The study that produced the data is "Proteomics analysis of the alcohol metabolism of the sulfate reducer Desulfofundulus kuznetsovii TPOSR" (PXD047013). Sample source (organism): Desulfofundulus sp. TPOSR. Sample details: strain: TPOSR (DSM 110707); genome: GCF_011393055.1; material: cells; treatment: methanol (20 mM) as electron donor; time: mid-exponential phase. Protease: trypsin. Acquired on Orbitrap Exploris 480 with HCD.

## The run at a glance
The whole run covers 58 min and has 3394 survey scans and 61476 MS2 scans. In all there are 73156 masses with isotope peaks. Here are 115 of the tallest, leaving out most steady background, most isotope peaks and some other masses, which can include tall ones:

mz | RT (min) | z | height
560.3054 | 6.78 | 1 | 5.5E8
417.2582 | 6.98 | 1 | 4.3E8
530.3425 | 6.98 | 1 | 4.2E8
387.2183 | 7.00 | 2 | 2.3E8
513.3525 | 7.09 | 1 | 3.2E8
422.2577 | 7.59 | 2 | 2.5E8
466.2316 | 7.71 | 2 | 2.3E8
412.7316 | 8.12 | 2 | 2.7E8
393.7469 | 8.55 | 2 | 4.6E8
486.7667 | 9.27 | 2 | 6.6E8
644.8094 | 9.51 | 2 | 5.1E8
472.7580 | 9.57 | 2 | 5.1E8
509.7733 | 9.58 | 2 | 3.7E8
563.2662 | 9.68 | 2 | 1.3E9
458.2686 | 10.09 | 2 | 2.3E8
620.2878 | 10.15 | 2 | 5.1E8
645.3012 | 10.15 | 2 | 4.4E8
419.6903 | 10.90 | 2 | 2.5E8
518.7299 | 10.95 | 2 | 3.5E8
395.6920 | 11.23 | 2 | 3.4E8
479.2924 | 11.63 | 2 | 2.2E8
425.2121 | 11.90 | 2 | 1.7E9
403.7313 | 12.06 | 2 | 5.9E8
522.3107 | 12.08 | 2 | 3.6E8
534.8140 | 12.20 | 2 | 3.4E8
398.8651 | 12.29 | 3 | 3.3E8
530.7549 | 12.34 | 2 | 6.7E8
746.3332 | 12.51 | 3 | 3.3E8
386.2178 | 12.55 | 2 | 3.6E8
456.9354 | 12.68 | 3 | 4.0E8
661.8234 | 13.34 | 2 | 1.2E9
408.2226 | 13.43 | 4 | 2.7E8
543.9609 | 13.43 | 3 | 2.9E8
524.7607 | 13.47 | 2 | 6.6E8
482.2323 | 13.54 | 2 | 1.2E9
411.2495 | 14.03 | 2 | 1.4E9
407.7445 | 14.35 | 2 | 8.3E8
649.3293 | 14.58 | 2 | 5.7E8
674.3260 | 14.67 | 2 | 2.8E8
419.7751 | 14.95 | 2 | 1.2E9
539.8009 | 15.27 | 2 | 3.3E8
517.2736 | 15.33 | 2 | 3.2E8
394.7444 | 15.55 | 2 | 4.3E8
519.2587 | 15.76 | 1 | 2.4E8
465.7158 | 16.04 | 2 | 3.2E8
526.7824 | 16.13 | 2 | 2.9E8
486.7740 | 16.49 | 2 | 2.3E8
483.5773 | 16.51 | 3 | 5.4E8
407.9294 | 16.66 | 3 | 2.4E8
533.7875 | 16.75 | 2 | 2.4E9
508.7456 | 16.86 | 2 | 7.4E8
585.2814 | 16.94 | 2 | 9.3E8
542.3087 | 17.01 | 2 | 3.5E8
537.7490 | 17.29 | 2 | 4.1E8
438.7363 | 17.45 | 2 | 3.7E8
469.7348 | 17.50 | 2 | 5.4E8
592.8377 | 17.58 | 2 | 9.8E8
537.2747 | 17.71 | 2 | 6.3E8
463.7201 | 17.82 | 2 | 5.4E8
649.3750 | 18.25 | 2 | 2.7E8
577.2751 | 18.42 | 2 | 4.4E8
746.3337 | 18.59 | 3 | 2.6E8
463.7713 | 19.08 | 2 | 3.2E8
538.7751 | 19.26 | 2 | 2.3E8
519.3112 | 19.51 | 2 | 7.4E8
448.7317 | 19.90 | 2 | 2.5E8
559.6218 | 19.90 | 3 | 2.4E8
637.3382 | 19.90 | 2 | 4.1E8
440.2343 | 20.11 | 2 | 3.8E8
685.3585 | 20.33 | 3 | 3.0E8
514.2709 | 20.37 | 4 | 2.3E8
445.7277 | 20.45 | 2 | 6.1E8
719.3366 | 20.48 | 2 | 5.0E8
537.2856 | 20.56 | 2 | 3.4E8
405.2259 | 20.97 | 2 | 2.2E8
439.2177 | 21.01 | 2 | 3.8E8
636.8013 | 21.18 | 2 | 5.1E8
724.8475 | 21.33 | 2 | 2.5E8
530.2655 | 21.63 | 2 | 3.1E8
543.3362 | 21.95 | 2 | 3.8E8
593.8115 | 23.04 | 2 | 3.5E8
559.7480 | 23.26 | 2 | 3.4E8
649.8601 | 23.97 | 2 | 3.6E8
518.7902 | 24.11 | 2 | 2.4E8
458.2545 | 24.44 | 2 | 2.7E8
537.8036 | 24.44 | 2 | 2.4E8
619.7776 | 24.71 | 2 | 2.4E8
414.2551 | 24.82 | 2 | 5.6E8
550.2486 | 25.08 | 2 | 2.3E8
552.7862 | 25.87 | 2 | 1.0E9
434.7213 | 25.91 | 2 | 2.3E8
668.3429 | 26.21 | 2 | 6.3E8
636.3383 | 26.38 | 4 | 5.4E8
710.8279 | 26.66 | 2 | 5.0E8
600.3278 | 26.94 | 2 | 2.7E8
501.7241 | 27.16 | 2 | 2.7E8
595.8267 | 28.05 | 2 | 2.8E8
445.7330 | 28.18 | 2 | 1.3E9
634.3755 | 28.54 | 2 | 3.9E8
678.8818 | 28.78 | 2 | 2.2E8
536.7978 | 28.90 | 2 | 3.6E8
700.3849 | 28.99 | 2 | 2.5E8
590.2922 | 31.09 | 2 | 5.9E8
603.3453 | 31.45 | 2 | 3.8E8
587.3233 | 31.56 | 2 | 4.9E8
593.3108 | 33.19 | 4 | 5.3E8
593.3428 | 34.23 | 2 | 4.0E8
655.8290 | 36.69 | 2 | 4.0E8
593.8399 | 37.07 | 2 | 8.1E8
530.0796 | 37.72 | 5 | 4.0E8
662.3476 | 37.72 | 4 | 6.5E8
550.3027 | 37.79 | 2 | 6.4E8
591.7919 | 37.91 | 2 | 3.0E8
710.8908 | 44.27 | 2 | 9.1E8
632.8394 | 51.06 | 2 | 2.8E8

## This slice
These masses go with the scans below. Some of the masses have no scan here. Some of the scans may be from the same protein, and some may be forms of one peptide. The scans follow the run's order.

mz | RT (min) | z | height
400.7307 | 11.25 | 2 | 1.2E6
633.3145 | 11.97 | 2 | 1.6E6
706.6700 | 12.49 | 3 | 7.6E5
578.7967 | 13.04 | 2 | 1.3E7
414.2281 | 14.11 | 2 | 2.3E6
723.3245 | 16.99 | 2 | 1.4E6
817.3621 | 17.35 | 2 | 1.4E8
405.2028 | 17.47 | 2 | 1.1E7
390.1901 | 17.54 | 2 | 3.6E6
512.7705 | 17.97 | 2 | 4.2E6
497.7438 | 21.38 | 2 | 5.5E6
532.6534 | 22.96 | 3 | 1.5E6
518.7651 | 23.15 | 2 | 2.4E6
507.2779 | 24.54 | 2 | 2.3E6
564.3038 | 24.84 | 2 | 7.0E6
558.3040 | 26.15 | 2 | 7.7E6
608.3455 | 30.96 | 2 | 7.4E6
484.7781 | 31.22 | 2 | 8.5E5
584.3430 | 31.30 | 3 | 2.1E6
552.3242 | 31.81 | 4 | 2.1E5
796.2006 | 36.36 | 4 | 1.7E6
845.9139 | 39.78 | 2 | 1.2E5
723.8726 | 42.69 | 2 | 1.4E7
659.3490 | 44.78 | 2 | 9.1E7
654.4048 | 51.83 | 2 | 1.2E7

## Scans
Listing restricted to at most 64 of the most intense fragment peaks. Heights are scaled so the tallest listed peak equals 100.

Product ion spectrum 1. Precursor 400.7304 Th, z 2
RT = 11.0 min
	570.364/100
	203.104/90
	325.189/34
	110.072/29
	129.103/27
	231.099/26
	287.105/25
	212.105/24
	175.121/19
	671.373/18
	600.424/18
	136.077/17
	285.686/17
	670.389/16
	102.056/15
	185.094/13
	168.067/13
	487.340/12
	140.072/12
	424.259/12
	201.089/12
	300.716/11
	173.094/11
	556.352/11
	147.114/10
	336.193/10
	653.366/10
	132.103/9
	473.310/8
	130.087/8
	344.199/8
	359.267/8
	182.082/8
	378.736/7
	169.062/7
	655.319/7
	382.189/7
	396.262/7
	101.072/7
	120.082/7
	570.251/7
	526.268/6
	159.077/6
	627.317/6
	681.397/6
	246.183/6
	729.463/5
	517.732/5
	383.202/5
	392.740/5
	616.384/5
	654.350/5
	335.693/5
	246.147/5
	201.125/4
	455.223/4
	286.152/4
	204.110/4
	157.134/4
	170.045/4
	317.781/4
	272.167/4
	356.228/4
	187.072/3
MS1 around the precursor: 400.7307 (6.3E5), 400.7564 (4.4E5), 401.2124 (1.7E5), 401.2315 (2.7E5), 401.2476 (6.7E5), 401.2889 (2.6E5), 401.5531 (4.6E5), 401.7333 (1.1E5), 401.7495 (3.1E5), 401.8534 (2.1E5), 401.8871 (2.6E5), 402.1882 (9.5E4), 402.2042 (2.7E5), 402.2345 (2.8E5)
Assigned peaks: 147.114 y1 +K, 246.183 y2 +V, 359.267 y3 +I, 473.310 y4 +N, 570.364 y5 +P, 285.686 y5^2, 231.099 b2 +TE, 654.350 b6, 129.103 y1-H2O, 130.087 y1-NH3, 681.397 y6-H2O, 203.104 a2, 325.189 int. PNI, 424.259 int. PNIV, 102.056 imm(E)
Likeliest peptide: TEPNIVK, probability 99%

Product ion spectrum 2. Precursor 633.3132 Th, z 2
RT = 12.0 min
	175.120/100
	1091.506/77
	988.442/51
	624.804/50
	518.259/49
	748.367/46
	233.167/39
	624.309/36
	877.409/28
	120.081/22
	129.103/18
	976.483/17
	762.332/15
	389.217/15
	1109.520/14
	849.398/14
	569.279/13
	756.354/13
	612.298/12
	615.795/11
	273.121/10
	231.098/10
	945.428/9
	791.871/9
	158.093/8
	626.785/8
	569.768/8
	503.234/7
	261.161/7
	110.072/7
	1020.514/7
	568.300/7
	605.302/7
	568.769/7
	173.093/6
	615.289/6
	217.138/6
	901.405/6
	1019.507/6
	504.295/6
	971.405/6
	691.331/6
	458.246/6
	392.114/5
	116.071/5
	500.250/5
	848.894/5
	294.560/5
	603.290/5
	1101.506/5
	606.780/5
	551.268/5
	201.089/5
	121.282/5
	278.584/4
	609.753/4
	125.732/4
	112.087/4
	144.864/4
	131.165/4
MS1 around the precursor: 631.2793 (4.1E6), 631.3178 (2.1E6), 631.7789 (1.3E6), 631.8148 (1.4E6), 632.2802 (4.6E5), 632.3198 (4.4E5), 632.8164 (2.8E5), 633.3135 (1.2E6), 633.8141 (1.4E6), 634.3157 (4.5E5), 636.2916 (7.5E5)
Assigned peaks: 175.120 y1 +R, 389.217 y3 +VD, 518.259 y4 +E, 762.332 y6 +ED, 503.234 y8^2 +SR, 261.161 b2 +FI, 504.295 b4 +SR, 748.367 b6 +ED, 877.409 b7 +E, 976.483 b8 +V, 1091.506 b9 +D, 158.093 y1-NH3, 273.121 y2-NH3, 500.250 y4-H2O, 901.405 y7-NH3, 988.442 y8-NH3, 551.268 y9-NH3^2, 233.167 a2, 624.309 precursor-H2O^2, 624.804 precursor-NH3^2, 112.087 imm(R-NH3), 120.081 imm(F)
Likeliest peptide: FISREDEVDR, probability 99%

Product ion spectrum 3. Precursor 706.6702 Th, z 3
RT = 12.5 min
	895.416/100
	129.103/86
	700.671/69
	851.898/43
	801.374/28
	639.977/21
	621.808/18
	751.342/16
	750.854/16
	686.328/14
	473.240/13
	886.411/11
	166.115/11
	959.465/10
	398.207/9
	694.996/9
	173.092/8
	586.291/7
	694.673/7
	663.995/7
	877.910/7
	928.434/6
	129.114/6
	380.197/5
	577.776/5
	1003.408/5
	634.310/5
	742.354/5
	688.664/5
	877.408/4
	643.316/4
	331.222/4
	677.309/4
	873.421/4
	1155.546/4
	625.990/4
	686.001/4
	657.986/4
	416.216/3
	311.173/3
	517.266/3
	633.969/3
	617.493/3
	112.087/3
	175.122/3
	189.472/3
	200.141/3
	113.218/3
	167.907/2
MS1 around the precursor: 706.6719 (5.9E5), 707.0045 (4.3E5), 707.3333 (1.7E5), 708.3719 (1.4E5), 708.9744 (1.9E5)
Assigned peaks: 175.122 y1 +R, 331.222 y2 +R, 166.115 y2^2, 380.197 y6^2, 473.240 y7^2 +W, 586.291 y9^2 +PE, 621.808 y10^2 +A, 686.328 y11^2 +E, 750.854 y12^2 +E, 801.374 y13^2 +T, 851.898 y14^2 +T, 895.416 y15^2 +S, 959.465 y16^2 +K, 639.977 y16^3, 416.216 b4, 517.266 b5 +T, 742.354 y6-NH3, 928.434 y7-NH3, 577.776 y9-NH3^2, 886.411 y15-H2O^2, 311.173 b3-H2O, 398.207 b4-H2O, 173.092 a2, 700.671 precursor-H2O^3, 200.141 int. AK, 112.087 imm(R-NH3), 129.114 imm(R)
Likeliest peptide: EAKSTTEEAPEWGNQERR, probability 99%

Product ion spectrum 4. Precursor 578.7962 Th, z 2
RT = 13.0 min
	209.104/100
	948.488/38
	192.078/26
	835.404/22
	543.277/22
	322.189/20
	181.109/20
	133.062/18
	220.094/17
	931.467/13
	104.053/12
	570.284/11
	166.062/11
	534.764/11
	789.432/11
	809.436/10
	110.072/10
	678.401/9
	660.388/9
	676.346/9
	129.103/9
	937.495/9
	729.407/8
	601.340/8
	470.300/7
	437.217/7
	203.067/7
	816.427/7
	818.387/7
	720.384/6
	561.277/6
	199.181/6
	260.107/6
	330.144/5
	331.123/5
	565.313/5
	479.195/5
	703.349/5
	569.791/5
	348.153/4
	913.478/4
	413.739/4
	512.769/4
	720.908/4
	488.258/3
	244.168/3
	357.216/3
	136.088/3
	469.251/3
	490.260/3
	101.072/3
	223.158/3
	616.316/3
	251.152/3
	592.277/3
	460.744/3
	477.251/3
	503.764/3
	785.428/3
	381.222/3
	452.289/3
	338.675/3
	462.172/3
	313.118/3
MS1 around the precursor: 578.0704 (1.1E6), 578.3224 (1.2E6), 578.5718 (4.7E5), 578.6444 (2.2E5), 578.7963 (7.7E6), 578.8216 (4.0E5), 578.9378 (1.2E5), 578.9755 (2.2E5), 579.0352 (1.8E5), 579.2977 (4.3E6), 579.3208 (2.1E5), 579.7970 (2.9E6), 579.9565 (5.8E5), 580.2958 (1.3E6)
Assigned peaks: 133.062 y1 +N, 220.094 y2 +S, 348.153 y3 +Q, 479.195 y4 +M, 592.277 y5 +L, 835.404 y7 +DK, 948.488 y8 +I, 543.277 y9^2 +H, 209.104 b2 +AH, 322.189 b3 +I, 437.217 b4 +D, 565.313 b5 +K, 678.401 b6 +L, 809.436 b7 +M, 937.495 b8 +Q, 469.251 b8^2, 512.769 b9^2 +S, 203.067 y2-NH3, 330.144 y3-H2O, 331.123 y3-NH3, 462.172 y4-NH3, 703.349 y6-NH3, 931.467 y8-NH3, 534.764 y9-NH3^2, 660.388 b6-H2O, 503.764 b9-H2O^2, 181.109 a2, 569.791 precursor-H2O^2, 570.284 precursor-NH3^2, 223.158 int. HI-CO, 251.152 int. HI, 260.107 int. MQ, 357.216 int. IDK, 470.300 int. IDKL, 488.258 int. DKLM, 101.072 imm(Q), 104.053 imm(M), 110.072 imm(H)
Likeliest peptide: AHIDKLMQSN, probability 99%

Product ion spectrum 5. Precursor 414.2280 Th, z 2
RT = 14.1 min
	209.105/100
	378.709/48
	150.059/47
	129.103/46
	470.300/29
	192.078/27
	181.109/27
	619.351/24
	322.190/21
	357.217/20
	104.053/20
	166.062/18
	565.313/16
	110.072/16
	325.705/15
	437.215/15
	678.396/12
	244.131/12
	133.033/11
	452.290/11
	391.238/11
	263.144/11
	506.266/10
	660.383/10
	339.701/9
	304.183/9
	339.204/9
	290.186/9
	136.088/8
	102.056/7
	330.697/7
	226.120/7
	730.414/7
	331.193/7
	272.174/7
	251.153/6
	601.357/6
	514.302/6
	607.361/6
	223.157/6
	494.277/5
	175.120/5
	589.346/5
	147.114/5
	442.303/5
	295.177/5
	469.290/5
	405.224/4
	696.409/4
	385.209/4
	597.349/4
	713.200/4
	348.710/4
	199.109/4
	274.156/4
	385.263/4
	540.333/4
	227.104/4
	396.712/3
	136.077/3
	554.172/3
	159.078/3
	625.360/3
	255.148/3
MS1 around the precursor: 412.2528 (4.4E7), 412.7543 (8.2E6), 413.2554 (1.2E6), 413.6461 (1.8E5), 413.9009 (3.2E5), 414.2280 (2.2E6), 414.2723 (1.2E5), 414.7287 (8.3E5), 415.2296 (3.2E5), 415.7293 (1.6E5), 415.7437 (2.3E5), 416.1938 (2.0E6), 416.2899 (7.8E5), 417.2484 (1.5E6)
Relative to scan 4, the neutral mass is about 329.14 Da lighter. Recurring here: that scan's b2, b3, b4, b5 and b6. Shifted by that mass, divided by the ion's charge: that scan's y4 to 150.059 (y1 here), y5 to 263.144 (y2 here), y7 to 506.266 (y4 here), y8 to 619.351 (y5 here), y9^2 to 378.709 (y6^2 here).
Assigned peaks: 150.059 y1 +M, 263.144 y2 +L, 391.238 y3 +K, 506.266 y4 +D, 619.351 y5 +I, 378.709 y6^2 +H, 209.105 b2 +AH, 322.190 b3 +I, 437.215 b4 +D, 565.313 b5 +K, 678.396 b6 +L, 339.701 b6^2, 274.156 b5-H2O^2, 660.383 b6-H2O, 330.697 b6-H2O^2, 331.193 b6-NH3^2, 181.109 a2, 405.224 precursor-H2O^2, 223.157 int. HI-CO, 244.131 int. DK, 251.153 int. HI, 357.217 int. IDK, 470.300 int. IDKL, 494.277 int. HIDK, 104.053 imm(M), 110.072 imm(H)
Likeliest peptide: AHIDKLM, probability 99%

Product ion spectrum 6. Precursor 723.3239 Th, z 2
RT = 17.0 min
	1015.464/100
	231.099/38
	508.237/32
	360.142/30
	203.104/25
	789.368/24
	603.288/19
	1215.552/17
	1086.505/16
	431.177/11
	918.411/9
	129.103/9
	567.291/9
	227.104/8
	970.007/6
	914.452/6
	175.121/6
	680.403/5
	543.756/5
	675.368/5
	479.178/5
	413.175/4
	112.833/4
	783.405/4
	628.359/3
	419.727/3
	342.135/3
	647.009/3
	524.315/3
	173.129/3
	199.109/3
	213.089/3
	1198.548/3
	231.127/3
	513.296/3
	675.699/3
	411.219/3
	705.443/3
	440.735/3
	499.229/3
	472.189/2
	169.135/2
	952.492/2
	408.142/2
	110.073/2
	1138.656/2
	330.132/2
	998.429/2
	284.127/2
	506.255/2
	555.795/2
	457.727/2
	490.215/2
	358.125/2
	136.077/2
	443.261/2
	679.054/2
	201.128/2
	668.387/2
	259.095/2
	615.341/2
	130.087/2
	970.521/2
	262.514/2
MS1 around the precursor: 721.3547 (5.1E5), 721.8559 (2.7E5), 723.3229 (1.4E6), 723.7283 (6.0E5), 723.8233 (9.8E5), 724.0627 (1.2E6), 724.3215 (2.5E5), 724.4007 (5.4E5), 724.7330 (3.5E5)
Assigned peaks: 175.121 y1 +R, 603.288 y5, 789.368 y6 +W, 918.411 y7 +E, 1015.464 y8 +P, 508.237 y8^2, 1086.505 y9 +A, 543.756 y9^2, 1215.552 y10 +E, 231.099 b2 +TE, 360.142 b3 +E, 431.177 b4 +A, 998.429 y8-NH3, 499.229 y8-H2O^2, 213.089 b2-H2O, 342.135 b3-H2O, 203.104 a2, 199.109 int. PE-CO, 227.104 int. PE, 259.095 int. EE, 330.132 int. EEA
Likeliest peptide: TEEAPEWGNQER, probability 99%

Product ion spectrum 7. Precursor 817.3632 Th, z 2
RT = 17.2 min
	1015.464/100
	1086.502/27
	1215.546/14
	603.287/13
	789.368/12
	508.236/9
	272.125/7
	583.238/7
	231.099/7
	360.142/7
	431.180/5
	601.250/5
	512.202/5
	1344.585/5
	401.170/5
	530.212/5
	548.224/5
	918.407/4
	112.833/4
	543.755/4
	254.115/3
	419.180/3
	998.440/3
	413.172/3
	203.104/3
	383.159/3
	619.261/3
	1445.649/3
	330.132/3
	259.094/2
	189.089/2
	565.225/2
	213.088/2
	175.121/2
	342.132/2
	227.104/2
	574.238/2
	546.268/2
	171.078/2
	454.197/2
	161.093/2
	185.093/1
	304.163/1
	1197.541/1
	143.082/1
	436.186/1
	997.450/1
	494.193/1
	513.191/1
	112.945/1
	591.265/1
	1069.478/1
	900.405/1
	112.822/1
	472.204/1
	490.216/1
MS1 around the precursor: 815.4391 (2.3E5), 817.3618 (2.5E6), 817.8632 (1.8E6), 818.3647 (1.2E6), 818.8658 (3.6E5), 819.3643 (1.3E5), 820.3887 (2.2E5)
Against scan 6, the neutral mass is about 188.08 Da heavier. Shared peaks include that scan's y5, y6, y7, y8, y8^2, y9, y9^2 and y10. Shifted by that mass: that scan's b2 to 419.180 (b4 here), b3 to 548.224 (b5 here), b4 to 619.261 (b6 here).
Assigned peaks: 175.121 y1 +R, 304.163 y2 +E, 546.268 y4 +NQ, 603.287 y5 +G, 789.368 y6 +W, 918.407 y7 +E, 1015.464 y8 +P, 508.236 y8^2, 1086.502 y9 +A, 543.755 y9^2, 1215.546 y10 +E, 1344.585 y11 +E, 1445.649 y12 +T, 189.089 b2 +ST, 419.180 b4 +TE, 548.224 b5 +E, 619.261 b6 +A, 900.405 y7-H2O, 997.450 y8-H2O, 998.440 y8-NH3, 1069.478 y9-NH3, 1197.541 y10-H2O, 171.078 b2-H2O, 272.125 b3-H2O, 401.170 b4-H2O, 530.212 b5-H2O, 601.250 b6-H2O, 161.093 a2, 591.265 a6, 185.093 int. TT-H2O, 203.104 int. TT, 213.088 int. TE-H2O, 227.104 int. PE, 231.099 int. TE, 259.094 int. EE, 330.132 int. EEA, 342.132 int. TEE-H2O, 360.142 int. TEE, 431.180 int. TEEA
Likeliest peptide: STTEEAPEWGNQER, probability 99%

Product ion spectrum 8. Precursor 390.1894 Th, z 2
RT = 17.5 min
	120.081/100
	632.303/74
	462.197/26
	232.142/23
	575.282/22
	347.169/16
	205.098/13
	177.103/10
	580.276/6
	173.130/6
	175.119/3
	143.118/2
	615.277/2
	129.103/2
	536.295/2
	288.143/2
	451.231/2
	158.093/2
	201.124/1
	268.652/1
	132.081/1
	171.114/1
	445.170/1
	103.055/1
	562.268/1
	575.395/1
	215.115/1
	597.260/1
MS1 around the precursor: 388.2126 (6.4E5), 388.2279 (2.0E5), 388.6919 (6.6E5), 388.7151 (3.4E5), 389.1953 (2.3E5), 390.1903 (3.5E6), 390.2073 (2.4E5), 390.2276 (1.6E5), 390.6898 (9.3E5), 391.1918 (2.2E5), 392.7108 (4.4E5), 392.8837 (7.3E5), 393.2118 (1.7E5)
Assigned peaks: 175.119 y1 +R, 232.142 y2 +G, 347.169 y3 +D, 462.197 y4 +D, 575.282 y5 +L, 288.143 y5^2, 632.303 y6 +G, 205.098 b2 +FG, 158.093 y1-NH3, 215.115 y2-NH3, 445.170 y4-NH3, 615.277 y6-NH3, 177.103 a2, 143.118 int. GL-CO, 171.114 int. GL, 120.081 imm(F)
Likeliest peptide: FGLDDGR, probability 99%

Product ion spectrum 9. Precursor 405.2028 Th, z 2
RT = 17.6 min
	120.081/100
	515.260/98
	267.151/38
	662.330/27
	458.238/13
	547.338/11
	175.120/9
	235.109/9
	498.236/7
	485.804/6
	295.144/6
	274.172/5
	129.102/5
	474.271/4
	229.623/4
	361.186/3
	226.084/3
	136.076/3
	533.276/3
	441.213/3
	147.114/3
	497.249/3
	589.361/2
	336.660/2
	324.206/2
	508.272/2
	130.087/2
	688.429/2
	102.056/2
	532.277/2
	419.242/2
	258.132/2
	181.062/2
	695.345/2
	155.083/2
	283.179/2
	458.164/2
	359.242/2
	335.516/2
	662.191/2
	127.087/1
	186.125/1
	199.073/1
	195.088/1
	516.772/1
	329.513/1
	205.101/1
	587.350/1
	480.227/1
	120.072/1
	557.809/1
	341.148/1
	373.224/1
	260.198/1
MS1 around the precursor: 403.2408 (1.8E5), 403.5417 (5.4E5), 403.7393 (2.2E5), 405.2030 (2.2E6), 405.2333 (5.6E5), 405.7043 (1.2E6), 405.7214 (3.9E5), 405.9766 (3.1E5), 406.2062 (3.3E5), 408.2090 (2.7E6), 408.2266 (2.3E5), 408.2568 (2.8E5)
Assigned peaks: 175.120 y1 +R, 361.186 y3 +GE, 458.238 y4 +P, 229.623 y4^2, 515.260 y5 +G, 258.132 y5^2, 662.330 y6 +F, 295.144 b2 +FF, 441.213 y4-NH3, 497.249 y5-H2O, 498.236 y5-NH3, 267.151 a2, 127.087 int. GP-CO, 155.083 int. GP, 341.148 int. GPGE, 102.056 imm(E), 120.081 imm(F)
Likeliest peptide: FFGPGER, probability 98%

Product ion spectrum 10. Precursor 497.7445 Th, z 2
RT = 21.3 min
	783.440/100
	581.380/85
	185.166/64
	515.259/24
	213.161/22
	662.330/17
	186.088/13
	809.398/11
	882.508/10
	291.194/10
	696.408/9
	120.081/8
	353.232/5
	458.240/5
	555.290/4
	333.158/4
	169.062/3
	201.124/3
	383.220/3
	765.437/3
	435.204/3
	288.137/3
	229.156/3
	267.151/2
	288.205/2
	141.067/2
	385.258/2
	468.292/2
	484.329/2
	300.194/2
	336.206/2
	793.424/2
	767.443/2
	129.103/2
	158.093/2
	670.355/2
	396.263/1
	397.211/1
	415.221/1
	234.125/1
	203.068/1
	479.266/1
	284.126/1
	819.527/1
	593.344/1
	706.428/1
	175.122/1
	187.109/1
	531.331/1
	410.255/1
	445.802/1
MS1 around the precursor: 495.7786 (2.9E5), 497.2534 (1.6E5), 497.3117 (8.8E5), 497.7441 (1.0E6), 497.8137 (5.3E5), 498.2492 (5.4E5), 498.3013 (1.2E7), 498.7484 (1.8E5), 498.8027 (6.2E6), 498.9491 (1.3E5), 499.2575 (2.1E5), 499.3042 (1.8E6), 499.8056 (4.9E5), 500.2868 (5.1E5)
Against scan 9, the neutral mass is about 185.08 Da heavier. The peaks in common include that scan's y1, y4, y5 and y6.
Assigned peaks: 175.122 y1 +R, 458.240 y4 +PGE, 515.259 y5 +G, 662.330 y6 +F, 809.398 y7 +F, 186.088 b2 +AN, 333.158 b3 +F, 169.062 b2-NH3, 158.093 a2, 120.081 imm(F)
Likeliest peptide: ANFFGPGER, probability 99%

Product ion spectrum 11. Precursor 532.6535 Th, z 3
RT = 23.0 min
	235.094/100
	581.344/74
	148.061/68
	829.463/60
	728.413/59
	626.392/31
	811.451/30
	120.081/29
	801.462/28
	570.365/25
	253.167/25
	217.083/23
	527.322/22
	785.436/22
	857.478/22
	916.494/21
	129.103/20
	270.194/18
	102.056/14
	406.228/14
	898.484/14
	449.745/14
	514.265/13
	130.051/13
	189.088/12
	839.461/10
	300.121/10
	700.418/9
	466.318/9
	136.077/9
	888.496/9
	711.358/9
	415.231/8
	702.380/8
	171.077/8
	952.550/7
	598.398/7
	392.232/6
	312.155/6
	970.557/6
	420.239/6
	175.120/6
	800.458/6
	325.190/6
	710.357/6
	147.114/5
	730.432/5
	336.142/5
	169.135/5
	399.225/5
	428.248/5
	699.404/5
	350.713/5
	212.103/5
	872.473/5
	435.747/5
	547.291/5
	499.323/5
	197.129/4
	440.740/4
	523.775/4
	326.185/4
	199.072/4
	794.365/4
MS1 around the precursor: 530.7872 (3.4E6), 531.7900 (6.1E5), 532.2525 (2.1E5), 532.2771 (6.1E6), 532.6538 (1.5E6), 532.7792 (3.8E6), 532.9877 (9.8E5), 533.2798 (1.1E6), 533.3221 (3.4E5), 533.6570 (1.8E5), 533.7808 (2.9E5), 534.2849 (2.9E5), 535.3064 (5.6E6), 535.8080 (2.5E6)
Assigned peaks: 147.114 y1 +K, 570.365 y5, 699.404 y6 +E, 800.458 y7 +T, 857.478 y8 +G, 970.557 y9 +L, 428.248 b4, 527.322 b5 +V, 626.392 b6 +V, 129.103 y1-H2O, 839.461 y8-H2O, 420.239 y8-H2O^2, 952.550 y9-H2O, 499.323 a5, 598.398 a6, 102.056 imm(E)
Likeliest peptide: KVAEVVLGTEPNIVK, probability 90%

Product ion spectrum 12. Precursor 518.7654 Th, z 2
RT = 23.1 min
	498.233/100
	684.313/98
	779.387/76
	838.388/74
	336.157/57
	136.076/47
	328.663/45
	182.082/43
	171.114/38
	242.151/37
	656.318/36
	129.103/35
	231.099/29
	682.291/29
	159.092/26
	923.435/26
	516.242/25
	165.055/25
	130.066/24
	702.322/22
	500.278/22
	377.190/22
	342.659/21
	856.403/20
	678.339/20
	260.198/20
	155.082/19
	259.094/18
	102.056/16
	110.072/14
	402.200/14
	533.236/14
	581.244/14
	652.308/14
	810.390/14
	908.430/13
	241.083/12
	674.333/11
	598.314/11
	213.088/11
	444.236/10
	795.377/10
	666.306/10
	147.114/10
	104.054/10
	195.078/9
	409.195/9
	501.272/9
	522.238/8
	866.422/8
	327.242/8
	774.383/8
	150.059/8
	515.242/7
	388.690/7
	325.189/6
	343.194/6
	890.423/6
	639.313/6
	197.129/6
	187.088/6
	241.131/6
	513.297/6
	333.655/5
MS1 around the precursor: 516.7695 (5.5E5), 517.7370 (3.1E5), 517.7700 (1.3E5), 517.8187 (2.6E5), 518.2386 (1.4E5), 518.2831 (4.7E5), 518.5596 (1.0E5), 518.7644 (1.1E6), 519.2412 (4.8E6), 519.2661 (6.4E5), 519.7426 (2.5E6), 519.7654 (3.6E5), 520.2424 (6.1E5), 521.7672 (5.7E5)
Assigned peaks: 150.059 y1 +M, 409.195 y3 +KM, 581.244 y5 +GD, 682.291 y6 +T, 795.377 y7 +L, 866.422 y8 +A, 923.435 y9 +G, 171.114 b2 +IG, 242.151 b3 +A, 444.236 b9^2, 104.054 imm(M)
Likeliest peptide: IGALTGDKMM, probability 90%

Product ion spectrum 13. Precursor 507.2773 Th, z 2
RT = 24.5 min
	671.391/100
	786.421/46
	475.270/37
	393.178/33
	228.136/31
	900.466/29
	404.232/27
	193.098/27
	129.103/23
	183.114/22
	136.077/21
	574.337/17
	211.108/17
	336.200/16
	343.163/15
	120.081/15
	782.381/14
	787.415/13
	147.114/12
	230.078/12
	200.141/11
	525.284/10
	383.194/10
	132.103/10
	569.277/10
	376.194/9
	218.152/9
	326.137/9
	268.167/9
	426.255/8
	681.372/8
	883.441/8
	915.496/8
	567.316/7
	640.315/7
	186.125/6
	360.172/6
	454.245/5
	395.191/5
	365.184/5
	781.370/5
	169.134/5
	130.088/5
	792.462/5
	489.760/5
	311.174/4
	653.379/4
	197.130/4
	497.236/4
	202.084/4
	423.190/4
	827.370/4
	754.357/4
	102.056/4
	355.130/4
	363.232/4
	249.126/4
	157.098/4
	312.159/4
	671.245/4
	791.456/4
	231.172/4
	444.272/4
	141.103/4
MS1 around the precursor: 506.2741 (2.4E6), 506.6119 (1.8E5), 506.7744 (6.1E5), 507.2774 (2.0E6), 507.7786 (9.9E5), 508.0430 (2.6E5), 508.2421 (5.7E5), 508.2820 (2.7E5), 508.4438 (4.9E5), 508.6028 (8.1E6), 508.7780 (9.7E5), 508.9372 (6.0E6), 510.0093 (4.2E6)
Assigned peaks: 147.114 y1 +K, 218.152 y2 +A, 404.232 y3 +W, 475.270 y4 +A, 574.337 y5 +V, 671.391 y6 +P, 336.200 y6^2, 786.421 y7 +D, 900.466 y8 +N, 228.136 b2 +LN, 343.163 b3 +D, 129.103 y1-H2O, 130.088 y1-NH3, 883.441 y8-NH3, 211.108 b2-NH3, 326.137 b3-NH3, 423.190 b4-NH3, 200.141 a2, 169.134 int. PV-CO, 197.130 int. PV, 202.084 int. ND-CO, 230.078 int. ND, 268.167 int. PVA, 312.159 int. DPV, 383.194 int. DPVA, 454.245 int. PVAW, 525.284 int. PVAWA
Likeliest peptide: LNDPVAWAK, probability 99%

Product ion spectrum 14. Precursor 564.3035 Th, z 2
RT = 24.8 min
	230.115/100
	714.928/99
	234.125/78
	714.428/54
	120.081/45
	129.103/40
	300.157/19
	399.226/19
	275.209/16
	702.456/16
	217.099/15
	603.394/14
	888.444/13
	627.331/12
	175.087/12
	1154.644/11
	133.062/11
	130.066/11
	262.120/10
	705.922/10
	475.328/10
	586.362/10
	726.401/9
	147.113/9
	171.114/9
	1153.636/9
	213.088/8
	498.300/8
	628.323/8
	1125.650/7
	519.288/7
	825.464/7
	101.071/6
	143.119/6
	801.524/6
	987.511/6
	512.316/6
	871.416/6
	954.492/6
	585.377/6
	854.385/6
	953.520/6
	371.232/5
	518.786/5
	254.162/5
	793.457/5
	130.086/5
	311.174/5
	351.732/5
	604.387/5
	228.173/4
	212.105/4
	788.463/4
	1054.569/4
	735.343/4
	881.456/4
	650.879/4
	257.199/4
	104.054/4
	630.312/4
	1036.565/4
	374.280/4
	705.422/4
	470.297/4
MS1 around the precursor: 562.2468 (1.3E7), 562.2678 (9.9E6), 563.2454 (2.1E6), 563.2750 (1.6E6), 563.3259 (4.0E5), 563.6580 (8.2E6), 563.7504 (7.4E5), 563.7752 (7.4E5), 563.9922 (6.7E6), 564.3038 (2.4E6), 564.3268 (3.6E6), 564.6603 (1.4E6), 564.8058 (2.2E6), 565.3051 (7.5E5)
Assigned peaks: 133.062 y1 +N, 230.115 y2 +P, 630.312 y6, 171.114 b2 +VA, 300.157 b3 +E, 399.226 b4 +V, 498.300 b5 +V, 212.105 y2-H2O, 213.088 y2-NH3, 143.119 a2, 371.232 a4, 470.297 a5
Likeliest peptide: VAEVVLGTEPN, probability 99%

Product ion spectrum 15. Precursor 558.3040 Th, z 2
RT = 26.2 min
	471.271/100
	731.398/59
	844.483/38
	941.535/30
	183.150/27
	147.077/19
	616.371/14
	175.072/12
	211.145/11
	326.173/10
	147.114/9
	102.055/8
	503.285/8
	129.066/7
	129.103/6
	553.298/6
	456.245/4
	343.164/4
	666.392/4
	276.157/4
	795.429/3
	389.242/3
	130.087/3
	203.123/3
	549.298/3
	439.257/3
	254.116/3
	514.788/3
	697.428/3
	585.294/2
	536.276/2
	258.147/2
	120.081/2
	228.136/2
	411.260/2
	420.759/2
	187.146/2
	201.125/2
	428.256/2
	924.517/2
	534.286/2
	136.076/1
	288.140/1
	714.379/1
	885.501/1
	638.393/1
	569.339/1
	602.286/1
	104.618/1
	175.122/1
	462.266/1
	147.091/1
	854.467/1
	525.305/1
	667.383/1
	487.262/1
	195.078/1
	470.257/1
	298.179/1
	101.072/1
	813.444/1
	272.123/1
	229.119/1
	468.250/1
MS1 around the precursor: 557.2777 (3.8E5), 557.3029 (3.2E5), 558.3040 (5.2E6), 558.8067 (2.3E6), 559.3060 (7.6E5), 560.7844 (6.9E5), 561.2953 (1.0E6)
Assigned peaks: 147.114 y1 +K, 276.157 y2 +E, 389.242 y3 +L, 503.285 y4 +N, 616.371 y5 +I, 731.398 y6 +D, 844.483 y7 +L, 941.535 y8 +P, 471.271 y8^2, 514.788 y9^2 +S, 175.072 b2 +SS, 272.123 b3 +P, 129.103 y1-H2O, 130.087 y1-NH3, 258.147 y2-H2O, 924.517 y8-NH3, 462.266 y8-H2O^2, 254.116 b3-H2O, 147.077 a2, 549.298 precursor-H2O^2, 183.150 int. PL-CO, 201.125 int. LD-CO, 211.145 int. PL, 228.136 int. IN, 229.119 int. LD, 298.179 int. SPL, 326.173 int. PLD, 343.164 int. DIN, 439.257 int. PLDI, 456.245 int. LDIN, 553.298 int. PLDIN, 102.055 imm(E)
Likeliest peptide: SSPLDINLEK, probability 99%

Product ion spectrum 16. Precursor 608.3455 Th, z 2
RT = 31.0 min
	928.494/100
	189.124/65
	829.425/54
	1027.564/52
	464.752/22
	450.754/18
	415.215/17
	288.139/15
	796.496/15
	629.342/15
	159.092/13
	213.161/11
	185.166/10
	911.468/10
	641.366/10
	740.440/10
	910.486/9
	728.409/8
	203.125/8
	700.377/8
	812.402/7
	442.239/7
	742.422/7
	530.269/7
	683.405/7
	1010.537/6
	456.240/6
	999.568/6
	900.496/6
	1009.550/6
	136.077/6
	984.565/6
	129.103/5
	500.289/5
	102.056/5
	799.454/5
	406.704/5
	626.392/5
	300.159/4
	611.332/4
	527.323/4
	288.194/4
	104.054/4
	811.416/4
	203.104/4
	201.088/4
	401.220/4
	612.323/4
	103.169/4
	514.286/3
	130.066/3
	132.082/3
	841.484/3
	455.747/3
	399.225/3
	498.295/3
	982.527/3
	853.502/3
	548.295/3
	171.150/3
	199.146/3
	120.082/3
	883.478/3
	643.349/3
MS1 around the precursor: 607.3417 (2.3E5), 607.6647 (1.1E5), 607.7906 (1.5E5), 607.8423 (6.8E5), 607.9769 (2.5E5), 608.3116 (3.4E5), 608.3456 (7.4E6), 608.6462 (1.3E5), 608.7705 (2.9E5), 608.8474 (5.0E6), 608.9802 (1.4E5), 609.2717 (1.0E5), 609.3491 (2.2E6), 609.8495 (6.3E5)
Assigned peaks: 189.124 y2 +LG, 288.194 y3 +V, 288.139 b2 +WT, 530.269 b4 +NK, 629.342 b5 +V, 700.377 b6 +A, 829.425 b7 +E, 415.215 b7^2, 928.494 b8 +V, 464.752 b8^2, 1027.564 b9 +V, 514.286 b9^2, 498.295 y5-H2O, 796.496 y8-H2O, 611.332 b5-H2O, 612.323 b5-NH3, 811.416 b7-H2O, 812.402 b7-NH3, 406.704 b7-NH3^2, 910.486 b8-H2O, 911.468 b8-NH3, 455.747 b8-H2O^2, 456.240 b8-NH3^2, 1009.550 b9-H2O, 1010.537 b9-NH3, 900.496 a8, 999.568 a9, 171.150 int. VV-CO, 185.166 int. VL-CO, 199.146 int. VV, 201.088 int. AE, 213.161 int. VL, 300.159 int. VAE, 399.225 int. VAEV, 102.056 imm(E), 159.092 imm(W)
Likeliest peptide: WTNKVAEVVLG, probability 99%

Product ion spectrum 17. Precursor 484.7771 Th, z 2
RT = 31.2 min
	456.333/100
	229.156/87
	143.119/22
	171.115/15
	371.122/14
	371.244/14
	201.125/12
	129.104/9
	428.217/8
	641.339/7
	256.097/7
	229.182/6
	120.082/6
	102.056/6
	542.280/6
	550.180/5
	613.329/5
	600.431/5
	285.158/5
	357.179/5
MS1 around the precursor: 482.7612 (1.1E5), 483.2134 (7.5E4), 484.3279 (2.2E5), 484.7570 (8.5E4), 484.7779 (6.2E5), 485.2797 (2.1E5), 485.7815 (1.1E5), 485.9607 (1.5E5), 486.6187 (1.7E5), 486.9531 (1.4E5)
Assigned peaks: 229.156 y2 +PL, 171.115 b2 +AV, 357.179 b4 +AD, 428.217 b5 +A, 143.119 a2, 285.158 int. AVN
Likeliest peptide: AVADAVNVPL, probability 85% / other, probability 15%

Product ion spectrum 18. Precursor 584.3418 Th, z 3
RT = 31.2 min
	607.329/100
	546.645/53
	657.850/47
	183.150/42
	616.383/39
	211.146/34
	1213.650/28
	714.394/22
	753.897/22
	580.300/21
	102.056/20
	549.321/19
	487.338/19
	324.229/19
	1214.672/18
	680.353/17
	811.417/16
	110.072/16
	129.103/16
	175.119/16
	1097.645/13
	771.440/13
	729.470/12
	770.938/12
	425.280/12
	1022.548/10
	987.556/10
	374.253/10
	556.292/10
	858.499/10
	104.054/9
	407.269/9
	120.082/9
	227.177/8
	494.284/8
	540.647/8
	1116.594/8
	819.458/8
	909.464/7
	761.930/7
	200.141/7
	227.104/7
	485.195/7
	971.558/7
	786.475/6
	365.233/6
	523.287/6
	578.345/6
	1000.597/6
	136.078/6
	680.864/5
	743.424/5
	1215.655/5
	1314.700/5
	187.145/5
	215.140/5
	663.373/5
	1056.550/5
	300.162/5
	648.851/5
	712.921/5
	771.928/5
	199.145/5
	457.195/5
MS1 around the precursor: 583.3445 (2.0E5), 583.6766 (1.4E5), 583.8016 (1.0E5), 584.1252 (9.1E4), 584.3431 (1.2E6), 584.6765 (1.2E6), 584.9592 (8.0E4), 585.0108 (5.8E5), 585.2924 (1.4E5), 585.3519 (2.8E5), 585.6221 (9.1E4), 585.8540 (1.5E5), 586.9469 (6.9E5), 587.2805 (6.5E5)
Assigned peaks: 175.119 y1 +R, 374.253 y3 +AK, 487.338 y4 +L, 616.383 y5 +E, 729.470 y6 +I, 365.233 y6^2, 987.556 y8 +EE, 494.284 y8^2, 1116.594 y9 +E, 1213.650 y10 +P, 607.329 y10^2, 1314.700 y11 +T, 657.850 y11^2, 714.394 y12^2 +L, 770.938 y13^2 +L, 819.458 y14^2 +P, 546.645 y14^3, 211.146 b2 +IP, 324.229 b3 +L, 1022.548 b9, 648.851 y11-H2O^2, 761.930 y13-H2O^2, 183.150 a2, 187.145 int. LT-CO, 200.141 int. AK, 215.140 int. LT, 227.104 int. PE, 227.177 int. LL, 425.280 int. PLLT, 457.195 int. TPEE, 102.056 imm(E), 771.440 y13^2 13C
Likeliest peptide: IPLLTPEEEIELAKR, probability 99%

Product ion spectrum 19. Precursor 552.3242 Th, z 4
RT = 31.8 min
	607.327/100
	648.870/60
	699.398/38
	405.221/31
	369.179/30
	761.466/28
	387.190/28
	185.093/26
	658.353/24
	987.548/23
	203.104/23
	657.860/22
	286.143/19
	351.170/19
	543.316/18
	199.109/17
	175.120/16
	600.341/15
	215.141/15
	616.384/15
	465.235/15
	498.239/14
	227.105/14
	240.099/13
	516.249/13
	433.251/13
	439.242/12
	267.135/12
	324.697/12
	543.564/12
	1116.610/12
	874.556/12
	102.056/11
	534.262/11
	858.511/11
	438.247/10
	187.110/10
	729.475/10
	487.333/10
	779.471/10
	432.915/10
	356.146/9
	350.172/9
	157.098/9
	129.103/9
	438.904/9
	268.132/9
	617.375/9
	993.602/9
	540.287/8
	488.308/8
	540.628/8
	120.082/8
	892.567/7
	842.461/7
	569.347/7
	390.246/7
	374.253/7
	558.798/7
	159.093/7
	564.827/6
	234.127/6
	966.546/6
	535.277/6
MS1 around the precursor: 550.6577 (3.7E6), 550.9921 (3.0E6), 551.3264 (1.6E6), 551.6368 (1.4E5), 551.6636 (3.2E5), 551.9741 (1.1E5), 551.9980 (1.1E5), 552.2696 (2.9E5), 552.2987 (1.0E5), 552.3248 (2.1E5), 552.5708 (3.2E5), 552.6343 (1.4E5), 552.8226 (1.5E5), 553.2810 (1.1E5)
Compared with scan 18, this peptide measures about 455.26 Da heavier. The peaks in common include scan 18's y3, y4, y5, y6, y8, y9, y10^2 and y11^2.
Assigned peaks: 175.120 y1 +R, 374.253 y3 +AK, 487.333 y4 +L, 616.384 y5 +E, 729.475 y6 +I, 858.511 y7 +E, 987.548 y8 +E, 1116.610 y9 +E, 558.798 y9^2, 607.327 y10^2 +P, 405.221 y10^3, 657.860 y11^2 +T, 438.904 y11^3, 569.347 b5, 779.471 b7 +PL, 390.246 b7^2, 892.567 b8 +L, 993.602 b9 +T, 438.247 b4-H2O, 324.697 b6-H2O^2, 761.466 b7-H2O, 874.556 b8-H2O, 488.308 b9-H2O^2, 102.056 a1, 215.141 a2, 199.109 int. TP, 227.105 int. PE, 356.146 int. PEE, 439.242 y11^3 13C
Likeliest peptide: EIGRIPLLTPEEEIELAKR, probability 90%

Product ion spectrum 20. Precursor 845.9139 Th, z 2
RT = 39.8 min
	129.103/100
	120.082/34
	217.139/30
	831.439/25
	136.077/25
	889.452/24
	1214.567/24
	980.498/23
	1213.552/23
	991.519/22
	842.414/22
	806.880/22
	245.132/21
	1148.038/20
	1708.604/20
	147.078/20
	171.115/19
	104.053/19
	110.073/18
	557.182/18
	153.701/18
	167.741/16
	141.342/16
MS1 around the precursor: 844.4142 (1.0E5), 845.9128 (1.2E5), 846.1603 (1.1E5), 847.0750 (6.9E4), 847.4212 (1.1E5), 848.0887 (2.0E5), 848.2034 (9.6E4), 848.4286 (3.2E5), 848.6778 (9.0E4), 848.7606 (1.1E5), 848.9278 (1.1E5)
Assigned peaks: none
Likeliest peptide: none found

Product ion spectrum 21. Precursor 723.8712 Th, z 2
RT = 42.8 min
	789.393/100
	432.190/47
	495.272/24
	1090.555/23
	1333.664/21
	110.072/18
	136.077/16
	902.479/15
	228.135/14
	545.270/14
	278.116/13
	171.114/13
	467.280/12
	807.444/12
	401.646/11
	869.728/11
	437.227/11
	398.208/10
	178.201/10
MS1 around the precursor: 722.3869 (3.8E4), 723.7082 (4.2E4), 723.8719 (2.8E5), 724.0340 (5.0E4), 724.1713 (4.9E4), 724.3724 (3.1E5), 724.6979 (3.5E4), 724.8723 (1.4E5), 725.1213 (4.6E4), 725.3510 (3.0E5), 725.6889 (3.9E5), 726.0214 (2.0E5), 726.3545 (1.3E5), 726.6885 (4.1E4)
Assigned peaks: 432.190 y3 +HFE, 545.270 y4 +L, 789.393 y6 +PF, 1090.555 y9 +STL, 1333.664 y12 +GGE, 171.114 b2 +IG, 228.135 b3 +G, 902.479 b9, 495.272 int. PFLH, 110.072 imm(H)
Likeliest peptide: IGGESTLPFLHFE, probability 99%

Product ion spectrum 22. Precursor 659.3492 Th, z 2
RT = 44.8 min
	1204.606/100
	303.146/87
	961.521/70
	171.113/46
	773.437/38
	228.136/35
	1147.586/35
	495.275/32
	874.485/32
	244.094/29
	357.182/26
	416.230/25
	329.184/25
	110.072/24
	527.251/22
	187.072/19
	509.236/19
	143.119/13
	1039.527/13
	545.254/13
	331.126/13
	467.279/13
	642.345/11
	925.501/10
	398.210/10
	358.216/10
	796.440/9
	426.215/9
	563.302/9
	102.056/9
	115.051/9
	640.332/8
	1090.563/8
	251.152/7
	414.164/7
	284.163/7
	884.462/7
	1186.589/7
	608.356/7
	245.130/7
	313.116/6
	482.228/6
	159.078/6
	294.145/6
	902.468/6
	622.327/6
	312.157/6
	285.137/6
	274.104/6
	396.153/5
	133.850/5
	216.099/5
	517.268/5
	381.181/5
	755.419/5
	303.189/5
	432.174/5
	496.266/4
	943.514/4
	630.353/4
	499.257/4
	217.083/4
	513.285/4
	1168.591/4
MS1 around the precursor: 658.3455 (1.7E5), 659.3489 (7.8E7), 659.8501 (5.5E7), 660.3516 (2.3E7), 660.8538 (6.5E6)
Against scan 21, the neutral mass is about 129.04 Da lighter. The peaks in common include that scan's b2, b3 and b9. Moved by the same mass: scan 21's y3 to 303.146 (y2 here), y4 to 416.230 (y3 here), y9 to 961.521 (y8 here), y12 to 1204.606 (y11 here).
Assigned peaks: 303.146 y2 +HF, 416.230 y3 +L, 563.302 y4 +F, 773.437 y6 +LP, 874.485 y7 +T, 961.521 y8 +S, 1090.563 y9 +E, 1147.586 y10 +G, 1204.606 y11 +G, 171.113 b2 +IG, 228.136 b3 +G, 357.182 b4 +E, 545.254 b6 +ST, 902.468 b9 +LPF, 285.137 y2-H2O, 943.514 y8-H2O, 1186.589 y11-H2O, 527.251 b6-H2O, 640.332 b7-H2O, 884.462 b9-H2O, 143.119 a2, 329.184 a4, 517.268 a6, 115.051 int. GG, 159.078 int. GE-CO, 187.072 int. GE, 217.083 int. ES, 244.094 int. GGE, 245.130 int. PF, 251.152 int. LH, 274.104 int. GES, 331.126 int. GGES, 358.216 int. LPF, 495.275 int. PFLH, 102.056 imm(E), 110.072 imm(H)
Likeliest peptide: IGGESTLPFLHF, probability 99%

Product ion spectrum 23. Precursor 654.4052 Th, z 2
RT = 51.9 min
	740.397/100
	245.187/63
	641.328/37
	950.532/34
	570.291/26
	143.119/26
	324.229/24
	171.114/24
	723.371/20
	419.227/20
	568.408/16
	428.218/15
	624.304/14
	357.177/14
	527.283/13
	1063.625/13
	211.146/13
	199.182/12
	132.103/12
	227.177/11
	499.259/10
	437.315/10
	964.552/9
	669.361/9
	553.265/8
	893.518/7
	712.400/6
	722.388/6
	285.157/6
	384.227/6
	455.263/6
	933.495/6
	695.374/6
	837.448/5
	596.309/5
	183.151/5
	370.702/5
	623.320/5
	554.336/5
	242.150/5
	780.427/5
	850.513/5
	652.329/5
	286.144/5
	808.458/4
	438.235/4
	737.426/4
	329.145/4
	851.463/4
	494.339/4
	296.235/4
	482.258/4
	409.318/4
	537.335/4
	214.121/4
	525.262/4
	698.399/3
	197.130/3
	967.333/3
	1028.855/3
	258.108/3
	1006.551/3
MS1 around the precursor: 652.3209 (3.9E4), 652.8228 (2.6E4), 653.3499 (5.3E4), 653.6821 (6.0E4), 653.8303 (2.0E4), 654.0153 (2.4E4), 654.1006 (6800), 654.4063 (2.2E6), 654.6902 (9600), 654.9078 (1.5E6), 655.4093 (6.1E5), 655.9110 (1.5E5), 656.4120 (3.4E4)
Against scan 17, the neutral mass is about 339.26 Da heavier. Shared peaks include scan 17's b2, b4 and b5. Shifted by that mass: that scan's y2 to 568.408 (y5 here).
Assigned peaks: 132.103 y1 +L, 245.187 y2 +I, 568.408 y5 +PLI, 171.114 b2 +AV, 242.150 b3 +A, 357.177 b4 +D, 428.218 b5 +A, 527.283 b6 +V, 641.328 b7 +N, 740.397 b8 +V, 837.448 b9 +P, 950.532 b10 +L, 1063.625 b11 +I, 227.177 y2-H2O, 623.320 b7-H2O, 624.304 b7-NH3, 722.388 b8-H2O, 723.371 b8-NH3, 143.119 a2, 712.400 a8, 183.151 int. PL-CO, 197.130 int. VP, 211.146 int. PL, 214.121 int. VN, 258.108 int. ADA, 285.157 int. AVN, 324.229 int. PLI, 384.227 int. AVNV, 437.315 int. PLII
Likeliest peptide: AVADAVNVPLIIL, probability 99%

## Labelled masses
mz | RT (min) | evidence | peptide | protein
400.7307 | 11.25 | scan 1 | TEPNIVK | CO-methylating acetyl-CoA synthase corrinoid iron-sulfur protein small subunit /acetyl-CoA decarbonylase/synthase delta subunit (A0A1M6DMW6)
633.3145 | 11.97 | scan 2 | FISREDEVDR | 4Fe-4S dicluster domain-containing protein (A0A1M6DHE3)
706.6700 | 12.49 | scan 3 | EAKSTTEEAPEWGNQERR | CO-methylating acetyl-CoA synthase corrinoid iron-sulfur protein small subunit /acetyl-CoA decarbonylase/synthase delta subunit (A0A1M6DMW6)
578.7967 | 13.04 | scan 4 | AHIDKLMQSN | CO-methylating acetyl-CoA synthase corrinoid iron-sulfur protein small subunit /acetyl-CoA decarbonylase/synthase delta subunit (A0A1M6DMW6)
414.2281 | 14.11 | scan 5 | AHIDKLM | CO-methylating acetyl-CoA synthase corrinoid iron-sulfur protein small subunit /acetyl-CoA decarbonylase/synthase delta subunit (A0A1M6DMW6)
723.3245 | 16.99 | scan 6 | TEEAPEWGNQER | CO-methylating acetyl-CoA synthase corrinoid iron-sulfur protein small subunit /acetyl-CoA decarbonylase/synthase delta subunit (A0A1M6DMW6)
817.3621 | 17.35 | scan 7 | STTEEAPEWGNQER | CO-methylating acetyl-CoA synthase corrinoid iron-sulfur protein small subunit /acetyl-CoA decarbonylase/synthase delta subunit (A0A1M6DMW6)
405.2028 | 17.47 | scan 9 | FFGPGER | Radical SAM protein (A0A6N7IUD6)
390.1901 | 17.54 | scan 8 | FGLDDGR | sigA
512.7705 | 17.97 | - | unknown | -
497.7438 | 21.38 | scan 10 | ANFFGPGER | Radical SAM protein (A0A6N7IUD6)
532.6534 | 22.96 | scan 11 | KVAEVVLGTEPNIVK | CO-methylating acetyl-CoA synthase corrinoid iron-sulfur protein small subunit /acetyl-CoA decarbonylase/synthase delta subunit (A0A1M6DMW6)
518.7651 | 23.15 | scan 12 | IGALTGDKMM | CO-methylating acetyl-CoA synthase corrinoid iron-sulfur protein small subunit /acetyl-CoA decarbonylase/synthase delta subunit (A0A1M6DMW6)
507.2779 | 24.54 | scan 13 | LNDPVAWAK | CO-methylating acetyl-CoA synthase corrinoid iron-sulfur protein small subunit /acetyl-CoA decarbonylase/synthase delta subunit (A0A1M6DMW6)
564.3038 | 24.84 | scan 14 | VAEVVLGTEPN | CO-methylating acetyl-CoA synthase corrinoid iron-sulfur protein small subunit /acetyl-CoA decarbonylase/synthase delta subunit (A0A1M6DMW6)
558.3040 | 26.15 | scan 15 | SSPLDINLEK | CO-methylating acetyl-CoA synthase corrinoid iron-sulfur protein small subunit /acetyl-CoA decarbonylase/synthase delta subunit (A0A1M6DMW6)
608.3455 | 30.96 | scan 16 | WTNKVAEVVLG | CO-methylating acetyl-CoA synthase corrinoid iron-sulfur protein small subunit /acetyl-CoA decarbonylase/synthase delta subunit (A0A1M6DMW6)
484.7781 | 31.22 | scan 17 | AVADAVNVPL | CO-methylating acetyl-CoA synthase corrinoid iron-sulfur protein small subunit /acetyl-CoA decarbonylase/synthase delta subunit (A0A1M6DMW6)
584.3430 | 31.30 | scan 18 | IPLLTPEEEIELAKR | sigA
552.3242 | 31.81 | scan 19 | EIGRIPLLTPEEEIELAKR | sigA
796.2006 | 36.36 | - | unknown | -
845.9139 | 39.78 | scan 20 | unknown | -
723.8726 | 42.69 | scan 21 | IGGESTLPFLHFE | CO-methylating acetyl-CoA synthase corrinoid iron-sulfur protein small subunit /acetyl-CoA decarbonylase/synthase delta subunit (A0A1M6DMW6)
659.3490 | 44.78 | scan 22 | IGGESTLPFLHF | CO-methylating acetyl-CoA synthase corrinoid iron-sulfur protein small subunit /acetyl-CoA decarbonylase/synthase delta subunit (A0A1M6DMW6)
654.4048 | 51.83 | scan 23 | AVADAVNVPLIIL | CO-methylating acetyl-CoA synthase corrinoid iron-sulfur protein small subunit /acetyl-CoA decarbonylase/synthase delta subunit (A0A1M6DMW6)

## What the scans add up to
- Scans 1, 3, 4, 5, 6, 7, 11, 12, 13, 14, 15, 16, 17, 21, 22 and 23: 16 peptides of CO-methylating acetyl-CoA synthase corrinoid iron-sulfur protein small subunit /acetyl-CoA decarbonylase/synthase delta subunit (SAMN02745219_00977, A0A1M6DMW6, Desulfofundulus thermosubterraneus). These scans cover residues 10-40, 73-81, 116-128, 179-188, 229-238, 255-272 and 305-314 of its 316 residues.
- Scans 8, 18 and 19: 3 peptides of RNA polymerase sigma factor SigA (sigA, A0A1M6A647, Desulfofundulus thermosubterraneus). These scans cover residues 100-118 and 314-320 of its 363 residues.
- Scans 9 and 10: 2 peptides of Radical SAM protein (GFC01_16005, A0A6N7IUD6, Desulfofundulus thermobenzoicus). These scans cover residues 262-270 of its 470 residues.